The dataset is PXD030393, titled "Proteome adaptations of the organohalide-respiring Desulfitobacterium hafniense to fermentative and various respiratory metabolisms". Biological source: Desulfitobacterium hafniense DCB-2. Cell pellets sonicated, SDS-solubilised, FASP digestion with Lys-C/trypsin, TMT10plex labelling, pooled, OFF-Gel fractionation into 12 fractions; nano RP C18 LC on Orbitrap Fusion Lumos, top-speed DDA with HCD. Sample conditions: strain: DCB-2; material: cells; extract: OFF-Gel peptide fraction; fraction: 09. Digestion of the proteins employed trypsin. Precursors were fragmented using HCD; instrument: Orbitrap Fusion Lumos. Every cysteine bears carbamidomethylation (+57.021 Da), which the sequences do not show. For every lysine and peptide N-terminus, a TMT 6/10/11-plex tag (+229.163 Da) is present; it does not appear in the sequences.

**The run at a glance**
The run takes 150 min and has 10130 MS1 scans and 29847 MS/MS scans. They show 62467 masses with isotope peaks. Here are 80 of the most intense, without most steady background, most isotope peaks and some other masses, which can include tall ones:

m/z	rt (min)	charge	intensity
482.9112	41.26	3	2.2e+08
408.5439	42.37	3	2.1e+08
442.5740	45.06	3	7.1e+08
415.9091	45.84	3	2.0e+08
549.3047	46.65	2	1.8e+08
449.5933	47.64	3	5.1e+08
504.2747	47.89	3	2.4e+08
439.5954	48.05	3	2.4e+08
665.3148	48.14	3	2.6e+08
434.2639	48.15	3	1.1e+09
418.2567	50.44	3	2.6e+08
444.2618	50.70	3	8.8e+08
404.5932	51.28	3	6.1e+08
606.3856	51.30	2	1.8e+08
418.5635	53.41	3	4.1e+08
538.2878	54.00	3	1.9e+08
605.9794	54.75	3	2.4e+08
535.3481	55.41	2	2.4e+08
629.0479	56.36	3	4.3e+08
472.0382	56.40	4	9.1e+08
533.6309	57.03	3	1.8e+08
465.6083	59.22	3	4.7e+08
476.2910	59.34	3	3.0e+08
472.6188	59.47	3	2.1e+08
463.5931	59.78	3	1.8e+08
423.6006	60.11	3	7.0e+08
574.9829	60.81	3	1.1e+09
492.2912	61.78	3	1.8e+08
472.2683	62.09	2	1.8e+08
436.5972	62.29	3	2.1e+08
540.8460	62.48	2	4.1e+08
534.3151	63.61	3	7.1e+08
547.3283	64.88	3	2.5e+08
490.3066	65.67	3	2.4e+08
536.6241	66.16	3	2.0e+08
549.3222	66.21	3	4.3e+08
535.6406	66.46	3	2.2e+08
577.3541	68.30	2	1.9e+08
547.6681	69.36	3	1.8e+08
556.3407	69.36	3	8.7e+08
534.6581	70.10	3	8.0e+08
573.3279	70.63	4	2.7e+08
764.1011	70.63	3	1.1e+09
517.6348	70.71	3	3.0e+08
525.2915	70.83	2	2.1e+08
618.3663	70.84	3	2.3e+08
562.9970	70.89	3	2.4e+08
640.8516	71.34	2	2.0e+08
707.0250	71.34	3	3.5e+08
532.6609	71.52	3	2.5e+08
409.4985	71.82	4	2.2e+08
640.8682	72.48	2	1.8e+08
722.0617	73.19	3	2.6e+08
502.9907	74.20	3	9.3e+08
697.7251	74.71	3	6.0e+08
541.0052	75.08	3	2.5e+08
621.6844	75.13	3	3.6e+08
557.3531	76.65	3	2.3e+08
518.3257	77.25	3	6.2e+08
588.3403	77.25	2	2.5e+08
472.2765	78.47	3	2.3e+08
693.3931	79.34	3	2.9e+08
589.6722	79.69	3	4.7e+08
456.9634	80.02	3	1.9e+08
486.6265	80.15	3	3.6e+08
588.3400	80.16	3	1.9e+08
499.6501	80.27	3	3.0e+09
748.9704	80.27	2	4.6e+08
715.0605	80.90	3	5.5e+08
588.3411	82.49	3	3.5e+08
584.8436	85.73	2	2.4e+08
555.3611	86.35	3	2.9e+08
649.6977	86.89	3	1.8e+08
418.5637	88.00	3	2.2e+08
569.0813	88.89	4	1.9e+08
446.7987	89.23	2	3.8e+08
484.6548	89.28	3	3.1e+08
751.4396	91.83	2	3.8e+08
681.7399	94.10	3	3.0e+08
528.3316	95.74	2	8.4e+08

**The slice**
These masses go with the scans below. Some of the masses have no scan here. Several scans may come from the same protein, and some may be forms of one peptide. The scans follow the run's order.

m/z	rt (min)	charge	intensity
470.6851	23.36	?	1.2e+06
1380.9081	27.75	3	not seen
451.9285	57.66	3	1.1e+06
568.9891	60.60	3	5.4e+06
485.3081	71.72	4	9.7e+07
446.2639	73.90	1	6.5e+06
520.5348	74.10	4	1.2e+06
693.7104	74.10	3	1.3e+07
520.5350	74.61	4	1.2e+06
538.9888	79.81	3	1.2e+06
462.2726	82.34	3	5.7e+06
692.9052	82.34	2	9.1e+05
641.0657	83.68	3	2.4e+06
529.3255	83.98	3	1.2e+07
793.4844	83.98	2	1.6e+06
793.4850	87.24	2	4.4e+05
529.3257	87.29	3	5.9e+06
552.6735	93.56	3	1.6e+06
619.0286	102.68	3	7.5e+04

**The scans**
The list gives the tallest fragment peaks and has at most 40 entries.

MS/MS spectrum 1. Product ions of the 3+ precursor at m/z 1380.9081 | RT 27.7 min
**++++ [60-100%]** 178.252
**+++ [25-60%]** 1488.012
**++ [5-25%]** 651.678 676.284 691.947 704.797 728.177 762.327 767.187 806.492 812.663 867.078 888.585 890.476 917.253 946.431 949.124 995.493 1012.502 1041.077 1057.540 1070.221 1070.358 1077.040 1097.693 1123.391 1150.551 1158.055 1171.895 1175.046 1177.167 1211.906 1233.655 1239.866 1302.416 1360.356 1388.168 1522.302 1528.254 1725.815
Fragment matches: no ion series assigned
Top hit: unidentified

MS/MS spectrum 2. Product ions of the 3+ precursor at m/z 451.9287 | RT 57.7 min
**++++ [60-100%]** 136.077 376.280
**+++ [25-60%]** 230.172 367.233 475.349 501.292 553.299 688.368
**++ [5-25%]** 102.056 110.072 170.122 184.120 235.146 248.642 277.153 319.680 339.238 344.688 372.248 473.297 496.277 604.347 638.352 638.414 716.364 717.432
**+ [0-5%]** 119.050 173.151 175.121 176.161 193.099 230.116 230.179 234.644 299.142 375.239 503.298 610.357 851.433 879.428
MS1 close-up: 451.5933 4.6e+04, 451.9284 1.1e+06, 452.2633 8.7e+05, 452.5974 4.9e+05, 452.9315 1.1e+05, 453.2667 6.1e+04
Fragment matches: 376.280 y1, 475.349 y2, 638.414 y3, 367.233 b1, 184.120 b1^2, 496.277 b2, 248.642 b2^2, 553.299 b3, 277.153 b3^2, 716.364 b4, 879.428 b5, 339.238 a1, 688.368 a4, 851.433 a5, 102.056 E immonium, 110.072 H immonium, 136.077 Y immonium, 230.172 tag ion
Top hit: HEGYYVK
Certainty: 99%
Close rivals: nothing close

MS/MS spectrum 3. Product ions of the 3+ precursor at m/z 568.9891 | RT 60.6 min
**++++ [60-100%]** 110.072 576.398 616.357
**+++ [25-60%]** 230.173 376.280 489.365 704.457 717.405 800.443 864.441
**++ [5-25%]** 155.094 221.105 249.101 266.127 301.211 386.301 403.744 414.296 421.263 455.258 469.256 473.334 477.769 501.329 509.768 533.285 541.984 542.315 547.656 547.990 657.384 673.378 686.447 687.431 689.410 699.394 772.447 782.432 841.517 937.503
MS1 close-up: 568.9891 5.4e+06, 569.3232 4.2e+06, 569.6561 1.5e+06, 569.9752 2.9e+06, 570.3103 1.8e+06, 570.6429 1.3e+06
Fragment matches: 376.280 y1, 489.365 y2, 576.398 y3, 704.457 y4, 841.517 y5, 421.263 y5^2, 301.211 b1, 414.296 b2, 501.329 b3, 616.357 b4, 717.405 b5, 864.441 b6, 686.447 y4-18, 687.431 y4-17, 699.394 b5-18, 800.443 b6-64, 937.503 b7-64, 386.301 a2, 473.334 a3, 689.410 a5, 547.656 p-64^3, 266.127 HQ internal, 110.072 H immonium, 230.173 tag ion
Top hit: AISDTM(ox)HQSLK
Certainty: 99%
Close rivals: nothing close

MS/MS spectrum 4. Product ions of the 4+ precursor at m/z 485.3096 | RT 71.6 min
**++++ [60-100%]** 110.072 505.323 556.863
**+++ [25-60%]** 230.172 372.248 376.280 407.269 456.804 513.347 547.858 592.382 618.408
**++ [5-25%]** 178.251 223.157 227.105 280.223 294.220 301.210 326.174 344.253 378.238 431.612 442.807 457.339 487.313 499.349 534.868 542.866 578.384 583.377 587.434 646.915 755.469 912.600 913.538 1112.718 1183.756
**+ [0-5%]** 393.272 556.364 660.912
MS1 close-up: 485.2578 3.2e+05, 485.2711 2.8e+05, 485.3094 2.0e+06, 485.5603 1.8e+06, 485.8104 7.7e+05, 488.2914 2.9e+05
Fragment matches: 376.280 y1, 505.323 y2, 618.408 y3, 755.469 y4, 378.238 y4^2, 913.538 y6, 587.434 b1, 294.220 b1^2, 407.269 b3^2, 912.600 b4, 456.804 b4^2, 513.347 b5^2, 1112.718 b6, 556.863 b6^2, 1183.756 b7, 592.382 b7^2, 660.912 b8^2, 487.313 y2-18, 547.858 b6-18^2, 583.377 b7-18^2, 227.105 PE internal, 326.174 PEV internal, 110.072 H immonium, 230.172 tag ion
Top hit: KPEVISAHIEK
Certainty: 99%
Close rivals: nothing close

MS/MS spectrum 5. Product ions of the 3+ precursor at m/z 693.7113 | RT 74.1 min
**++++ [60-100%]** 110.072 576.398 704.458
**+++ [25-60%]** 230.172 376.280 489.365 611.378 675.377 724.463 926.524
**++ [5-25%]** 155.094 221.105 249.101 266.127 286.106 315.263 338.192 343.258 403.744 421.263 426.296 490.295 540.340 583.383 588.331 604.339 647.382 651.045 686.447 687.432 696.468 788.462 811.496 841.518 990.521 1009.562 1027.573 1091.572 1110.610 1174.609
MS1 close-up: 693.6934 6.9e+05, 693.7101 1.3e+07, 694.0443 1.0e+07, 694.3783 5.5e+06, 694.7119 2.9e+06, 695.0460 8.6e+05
Relative to scan 3, this peptide measures about 374.17 Da heavier. The peaks in common include scan 3's y1, y2, y3, y4, y5 and y5^2. Moved by the same mass: scan 3's b1 to 675.377 (b4 here), b2 to 788.462 (b5 here), b4 to 990.521 (b7 here), b5 to 1091.572 (b8 here).
Fragment matches: 376.280 y1, 489.365 y2, 576.398 y3, 704.458 y4, 841.518 y5, 421.263 y5^2, 343.258 b1, 490.295 b2, 604.339 b3, 675.377 b4, 788.462 b5, 990.521 b7, 1091.572 b8, 686.447 y4-18, 687.432 y4-17, 426.296 b2-64, 540.340 b3-64, 611.378 b4-64, 724.463 b5-64, 811.496 b6-64, 926.524 b7-64, 1027.573 b8-64, 1174.609 b9-64, 315.263 a1, 647.382 a4, 266.127 HQ internal, 110.072 H immonium, 230.172 tag ion
Top hit: LM(ox)NAISDTM(ox)HQSLK
Certainty: 99%
Close rivals: nothing close

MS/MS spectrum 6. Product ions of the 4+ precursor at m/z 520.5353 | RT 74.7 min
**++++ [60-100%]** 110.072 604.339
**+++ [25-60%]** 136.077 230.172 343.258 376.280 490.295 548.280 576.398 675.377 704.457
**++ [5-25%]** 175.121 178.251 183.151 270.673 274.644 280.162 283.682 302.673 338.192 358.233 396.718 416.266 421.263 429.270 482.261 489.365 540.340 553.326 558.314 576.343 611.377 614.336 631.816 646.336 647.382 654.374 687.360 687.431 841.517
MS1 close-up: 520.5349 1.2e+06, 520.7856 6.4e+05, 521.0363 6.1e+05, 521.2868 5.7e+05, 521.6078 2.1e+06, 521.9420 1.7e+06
Same neutral mass as scan 5, at another charge. Shared peaks include scan 5's b3, b4, y1, y2, y3, y4, y5 and y5^2.
Fragment matches: 376.280 y1, 489.365 y2, 576.398 y3, 704.457 y4, 841.517 y5, 421.263 y5^2, 646.336 y9^2, 343.258 b1, 490.295 b2, 604.339 b3, 675.377 b4, 687.431 y4-17, 614.336 y9-64^2, 540.340 b3-64, 611.377 b4-64, 576.343 a3, 647.382 a4, 110.072 H immonium, 230.172 tag ion
Top hit: LM(ox)NAISDTM(ox)HQSLK
Certainty: 99%
Close rivals: nothing close

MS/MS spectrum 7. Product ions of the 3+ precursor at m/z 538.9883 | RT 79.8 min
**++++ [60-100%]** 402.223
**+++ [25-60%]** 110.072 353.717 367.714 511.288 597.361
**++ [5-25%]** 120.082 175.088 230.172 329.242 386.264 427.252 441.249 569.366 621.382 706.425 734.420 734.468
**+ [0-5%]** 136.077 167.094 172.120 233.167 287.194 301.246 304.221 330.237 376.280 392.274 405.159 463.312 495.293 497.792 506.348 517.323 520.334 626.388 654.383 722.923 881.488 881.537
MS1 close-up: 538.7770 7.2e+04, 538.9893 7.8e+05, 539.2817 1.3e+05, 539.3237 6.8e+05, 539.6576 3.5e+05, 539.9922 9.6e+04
Fragment matches: no ion series assigned
Top hit: unassigned

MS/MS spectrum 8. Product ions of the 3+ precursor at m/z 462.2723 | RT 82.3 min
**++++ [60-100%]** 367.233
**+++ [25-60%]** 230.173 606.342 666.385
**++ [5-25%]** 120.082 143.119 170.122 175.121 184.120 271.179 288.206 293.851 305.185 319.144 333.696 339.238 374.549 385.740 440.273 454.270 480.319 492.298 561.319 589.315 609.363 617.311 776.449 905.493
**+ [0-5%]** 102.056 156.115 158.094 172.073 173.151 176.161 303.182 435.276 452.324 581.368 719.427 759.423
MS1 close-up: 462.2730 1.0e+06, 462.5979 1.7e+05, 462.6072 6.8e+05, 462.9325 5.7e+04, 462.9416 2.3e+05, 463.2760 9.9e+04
Fragment matches: 175.121 y1, 288.206 y2, 435.276 y3, 492.298 y4, 606.342 y5, 719.427 y6, 776.449 y7, 905.493 y8, 367.233 b1, 184.120 b1^2, 480.319 b2, 609.363 b3, 305.185 b3^2, 666.385 b4, 333.696 b4^2, 158.094 y1-17, 271.179 y2-17, 589.315 y5-17, 759.423 y7-17, 339.238 a1, 452.324 a2, 581.368 a3, 172.073 NG internal, 319.144 NGF internal, 102.056 E immonium, 120.082 F immonium, 230.173 tag ion
Top hit: HIEGINGFLR
Certainty: 99%
Close rivals: nothing close

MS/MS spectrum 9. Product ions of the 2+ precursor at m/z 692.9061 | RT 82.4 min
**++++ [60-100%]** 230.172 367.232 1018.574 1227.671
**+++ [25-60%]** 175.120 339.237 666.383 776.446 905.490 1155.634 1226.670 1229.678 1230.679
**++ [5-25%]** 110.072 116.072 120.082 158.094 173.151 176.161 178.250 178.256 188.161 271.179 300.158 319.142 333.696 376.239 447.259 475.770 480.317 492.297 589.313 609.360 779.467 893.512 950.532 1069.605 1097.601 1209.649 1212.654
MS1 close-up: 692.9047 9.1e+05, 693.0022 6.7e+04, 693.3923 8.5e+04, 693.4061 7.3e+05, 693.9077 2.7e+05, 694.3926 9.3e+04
Same neutral mass as scan 8, in a different charge state and at about the same time. Recurring here: that scan's b1, b2, b3, b4, y1, y4, y7 and y8.
Fragment matches: 175.120 y1, 492.297 y4, 776.446 y7, 905.490 y8, 1018.574 y9, 367.232 b1, 480.317 b2, 609.360 b3, 666.383 b4, 779.467 b5, 893.512 b6, 447.259 b6^2, 950.532 b7, 475.770 b7^2, 1097.601 b8, 158.094 y1-17, 271.179 y2-17, 589.313 y5-17, 339.237 a1, 1069.605 a8, 300.158 IEG internal, 319.142 NGF internal, 110.072 H immonium, 120.082 F immonium, 230.172 tag ion
Top hit: HIEGINGFLR
Certainty: 99%
Close rivals: nothing close

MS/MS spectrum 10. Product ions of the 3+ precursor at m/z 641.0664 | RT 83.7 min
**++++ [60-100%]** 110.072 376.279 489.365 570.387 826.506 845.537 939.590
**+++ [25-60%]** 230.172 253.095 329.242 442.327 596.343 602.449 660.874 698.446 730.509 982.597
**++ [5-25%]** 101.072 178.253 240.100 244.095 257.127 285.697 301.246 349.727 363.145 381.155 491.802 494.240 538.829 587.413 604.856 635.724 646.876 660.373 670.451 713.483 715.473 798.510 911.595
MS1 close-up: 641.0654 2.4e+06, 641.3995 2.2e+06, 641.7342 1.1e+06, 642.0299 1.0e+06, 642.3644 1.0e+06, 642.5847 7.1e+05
Fragment matches: 376.279 y1, 489.365 y2, 602.449 y3, 730.509 y4, 845.537 y5, 982.597 y6, 491.802 y6^2, 329.242 b1, 442.327 b2, 570.387 b3, 698.446 b4, 826.506 b5, 939.590 b6, 538.829 b7^2, 596.343 b8^2, 660.373 b9^2, 713.483 y4-17, 301.246 a1, 670.451 a4, 798.510 a5, 911.595 a6, 244.095 DQ internal, 253.095 HD internal, 257.127 QQ internal, 381.155 HDQ internal, 494.240 QLHD internal, 101.072 Q immonium, 110.072 H immonium, 230.172 tag ion, 660.874 b9^2 13C
Top hit: VLQQQLHDQILK
Certainty: 99%
Close rivals: nothing close

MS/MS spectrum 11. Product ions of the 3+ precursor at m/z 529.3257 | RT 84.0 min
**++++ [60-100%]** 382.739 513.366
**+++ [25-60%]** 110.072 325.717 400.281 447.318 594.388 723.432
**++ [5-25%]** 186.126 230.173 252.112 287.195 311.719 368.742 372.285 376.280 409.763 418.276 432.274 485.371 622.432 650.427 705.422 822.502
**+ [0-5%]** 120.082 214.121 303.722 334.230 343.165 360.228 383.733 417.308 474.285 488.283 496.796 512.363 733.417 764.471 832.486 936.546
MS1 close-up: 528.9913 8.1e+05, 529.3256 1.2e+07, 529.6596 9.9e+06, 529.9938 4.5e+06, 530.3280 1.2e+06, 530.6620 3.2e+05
Fragment matches: 376.280 y1, 447.318 y2, 594.388 y3, 723.432 y4, 822.502 y5, 936.546 y6, 287.195 b1, 400.281 b2, 513.366 b3, 650.427 b4, 325.717 b4^2, 764.471 b5, 382.739 b5^2, 432.274 b6^2, 496.796 b7^2, 705.422 y4-18, 488.283 b7-17^2, 372.285 a2, 485.371 a3, 622.432 a4, 186.126 NV-28 internal, 214.121 NV internal, 252.112 HN internal, 343.165 NVE internal, 110.072 H immonium, 120.082 F immonium, 230.173 tag ion
Top hit: GLLHNVEFAK
Certainty: 99%
Close rivals: nothing close

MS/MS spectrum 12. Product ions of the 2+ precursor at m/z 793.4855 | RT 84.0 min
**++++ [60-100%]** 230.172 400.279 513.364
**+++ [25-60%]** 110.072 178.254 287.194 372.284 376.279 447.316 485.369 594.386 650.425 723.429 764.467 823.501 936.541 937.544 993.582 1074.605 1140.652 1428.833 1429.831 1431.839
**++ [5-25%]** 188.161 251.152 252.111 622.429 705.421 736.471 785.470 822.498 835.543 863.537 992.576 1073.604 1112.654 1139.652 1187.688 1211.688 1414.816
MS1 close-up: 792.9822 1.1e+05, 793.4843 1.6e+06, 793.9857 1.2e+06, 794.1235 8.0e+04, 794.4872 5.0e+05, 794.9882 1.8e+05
Same neutral mass as scan 11, in a different charge state and at about the same time. Recurring here: that scan's b4, b5, y1, y2, y3, y4, y5 and y6.
Fragment matches: 376.279 y1, 447.316 y2, 594.386 y3, 723.429 y4, 822.498 y5, 936.541 y6, 1073.604 y7, 287.194 b1, 400.279 b2, 513.364 b3, 650.425 b4, 764.467 b5, 863.537 b6, 992.576 b7, 1139.652 b8, 705.421 y4-18, 372.284 a2, 485.369 a3, 622.429 a4, 736.471 a5, 835.543 a6, 251.152 LH internal, 252.111 HN internal, 110.072 H immonium, 230.172 tag ion
Top hit: GLLHNVEFAK
Certainty: 99%
Close rivals: nothing close

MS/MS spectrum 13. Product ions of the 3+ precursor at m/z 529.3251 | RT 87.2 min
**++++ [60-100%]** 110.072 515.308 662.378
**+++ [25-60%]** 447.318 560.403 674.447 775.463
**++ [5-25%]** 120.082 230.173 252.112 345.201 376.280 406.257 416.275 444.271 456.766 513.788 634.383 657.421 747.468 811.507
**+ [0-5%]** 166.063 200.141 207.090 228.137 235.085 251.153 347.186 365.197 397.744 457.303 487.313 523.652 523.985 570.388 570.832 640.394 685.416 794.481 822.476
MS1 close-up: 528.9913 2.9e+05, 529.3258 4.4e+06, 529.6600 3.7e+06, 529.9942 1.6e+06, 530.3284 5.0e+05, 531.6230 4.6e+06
Fragment matches: 376.280 y1, 447.318 y2, 560.403 y3, 674.447 y4, 811.507 y5, 406.257 y5^2, 345.201 b1, 444.271 b2, 515.308 b3, 662.378 b4, 775.463 b5, 456.766 b6^2, 513.788 b7^2, 657.421 y4-17, 794.481 y5-17, 397.744 y5-17^2, 416.275 a2, 487.313 a3, 634.383 a4, 747.468 a5, 523.652 p-17^3, 200.141 NL-28 internal, 228.137 NL internal, 251.153 IH internal, 252.112 HN internal, 365.197 IHN internal, 110.072 H immonium, 120.082 F immonium, 230.173 tag ion
Top hit: DVAFIHNLAK
Certainty: 99%
Close rivals: nothing close

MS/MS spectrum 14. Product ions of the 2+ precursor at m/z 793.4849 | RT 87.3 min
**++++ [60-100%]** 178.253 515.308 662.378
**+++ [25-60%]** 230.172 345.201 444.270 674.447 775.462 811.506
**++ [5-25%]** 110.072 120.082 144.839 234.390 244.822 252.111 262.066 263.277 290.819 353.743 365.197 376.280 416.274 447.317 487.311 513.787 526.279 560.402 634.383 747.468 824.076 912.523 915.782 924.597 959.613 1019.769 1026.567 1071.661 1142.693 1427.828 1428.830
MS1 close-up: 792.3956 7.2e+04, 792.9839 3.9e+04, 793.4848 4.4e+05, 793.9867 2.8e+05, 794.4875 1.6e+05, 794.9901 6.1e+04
Same neutral mass as scan 13, in a different charge state and at about the same time. Shared peaks include scan 13's b4, b5, b7^2, y1, y2, y3, y4 and y5.
Fragment matches: 376.280 y1, 447.317 y2, 560.402 y3, 674.447 y4, 811.506 y5, 924.597 y6, 1071.661 y7, 1142.693 y8, 345.201 b1, 444.270 b2, 515.308 b3, 662.378 b4, 775.462 b5, 912.523 b6, 1026.567 b7, 513.787 b7^2, 416.274 a2, 487.311 a3, 634.383 a4, 747.468 a5, 252.111 HN internal, 365.197 IHN internal, 110.072 H immonium, 120.082 F immonium, 230.172 tag ion
Top hit: DVAFIHNLAK
Certainty: 99%
Close rivals: nothing close

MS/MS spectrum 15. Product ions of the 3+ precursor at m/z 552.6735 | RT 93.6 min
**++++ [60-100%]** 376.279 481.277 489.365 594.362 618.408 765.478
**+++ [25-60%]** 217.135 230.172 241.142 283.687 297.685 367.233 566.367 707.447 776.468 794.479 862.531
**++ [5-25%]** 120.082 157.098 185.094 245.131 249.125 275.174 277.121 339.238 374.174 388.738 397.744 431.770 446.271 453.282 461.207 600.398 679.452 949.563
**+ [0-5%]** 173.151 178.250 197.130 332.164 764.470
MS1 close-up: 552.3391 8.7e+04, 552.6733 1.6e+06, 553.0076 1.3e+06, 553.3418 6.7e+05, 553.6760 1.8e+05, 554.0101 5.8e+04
Fragment matches: 376.279 y1, 489.365 y2, 618.408 y3, 765.478 y4, 862.531 y5, 431.770 y5^2, 949.563 y6, 367.233 b1, 481.277 b2, 241.142 b2^2, 594.362 b3, 297.685 b3^2, 707.447 b4, 794.479 b5, 397.744 b5^2, 446.271 b6^2, 600.398 y3-18, 776.468 b5-18, 388.738 b5-18^2, 339.238 a1, 453.282 a2, 566.367 a3, 679.452 a4, 157.098 SP-28 internal, 185.094 SP internal, 217.135 PF-28 internal, 245.131 PF internal, 249.125 FE-28 internal, 277.121 FE internal, 332.164 SPF internal, 374.174 PFE internal, 461.207 SPFE internal, 120.082 F immonium, 230.172 tag ion
Top hit: HNLLSPFEIK
Certainty: 99%
Close rivals: nothing close

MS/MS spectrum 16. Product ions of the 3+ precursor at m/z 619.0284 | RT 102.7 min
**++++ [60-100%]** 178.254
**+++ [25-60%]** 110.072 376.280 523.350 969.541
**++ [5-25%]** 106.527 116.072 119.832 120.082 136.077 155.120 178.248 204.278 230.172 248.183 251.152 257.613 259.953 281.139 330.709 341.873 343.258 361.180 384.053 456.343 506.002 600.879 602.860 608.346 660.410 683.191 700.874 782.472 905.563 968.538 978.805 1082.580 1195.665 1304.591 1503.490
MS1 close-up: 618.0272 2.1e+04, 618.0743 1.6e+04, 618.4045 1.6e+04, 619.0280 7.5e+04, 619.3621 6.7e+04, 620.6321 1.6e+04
Fragment matches: 376.280 y1, 523.350 y2, 660.410 y3, 330.709 y3^2, 343.258 b1, 456.343 b2, 782.472 b4, 968.538 b6, 1082.580 b7, 1195.665 b8, 251.152 LH internal, 110.072 H immonium, 120.082 F immonium, 136.077 Y immonium, 230.172 tag ion
Top hit: LLYYADNLHFK
Certainty: 99%
Close rivals: nothing close

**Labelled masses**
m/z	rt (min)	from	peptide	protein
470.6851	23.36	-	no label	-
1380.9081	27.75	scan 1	no label	-
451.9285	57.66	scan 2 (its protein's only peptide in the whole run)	HEGYYVK	DNA alkylation repair protein (B8FSJ8) (rests on one peptide)
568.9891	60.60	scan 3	AISDTM(ox)HQSLK	GntR domain protein (B8FPJ1)
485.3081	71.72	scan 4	KPEVISAHIEK	histidine kinase (B8FY04)
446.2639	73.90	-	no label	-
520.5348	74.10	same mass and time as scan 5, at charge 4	LM(ox)NAISDTM(ox)HQSLK	GntR domain protein (B8FPJ1)
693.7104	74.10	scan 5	LM(ox)NAISDTM(ox)HQSLK	GntR domain protein (B8FPJ1)
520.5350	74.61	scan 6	LM(ox)NAISDTM(ox)HQSLK	GntR domain protein (B8FPJ1)
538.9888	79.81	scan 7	no label	-
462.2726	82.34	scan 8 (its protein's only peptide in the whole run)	HIEGINGFLR	Peptidase C14, ICE, catalytic subunit p20, active site (B8FTR3) (rests on one peptide)
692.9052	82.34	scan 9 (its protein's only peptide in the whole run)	HIEGINGFLR	Peptidase C14, ICE, catalytic subunit p20, active site (B8FTR3) (rests on one peptide)
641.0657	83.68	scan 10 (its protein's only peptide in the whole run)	VLQQQLHDQILK	Transcriptional regulator, AraC family (B8FUQ5) (rests on one peptide)
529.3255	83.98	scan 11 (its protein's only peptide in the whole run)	GLLHNVEFAK	atpB (rests on one peptide)
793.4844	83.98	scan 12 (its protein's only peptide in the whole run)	GLLHNVEFAK	atpB (rests on one peptide)
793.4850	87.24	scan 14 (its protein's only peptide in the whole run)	DVAFIHNLAK	Dihydropteroate synthase DHPS (B8FZU4) (rests on one peptide)
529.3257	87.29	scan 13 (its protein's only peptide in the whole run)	DVAFIHNLAK	Dihydropteroate synthase DHPS (B8FZU4) (rests on one peptide)
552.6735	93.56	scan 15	HNLLSPFEIK	Helix-turn-helix domain-containing protein (B8G1P7)
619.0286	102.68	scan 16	LLYYADNLHFK	Helix-turn-helix domain-containing protein (B8G1P7)

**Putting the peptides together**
- Scans 3, 5 and 6: 2 peptides of GntR domain protein (Dhaf_3405, B8FPJ1). These scans cover residues 167-180 of its 239 residues.
- Scans 15 and 16: 2 peptides of Helix-turn-helix domain-containing protein (Dhaf_0353, B8G1P7). These scans cover residues 67-76 and 208-218 of its 332 residues.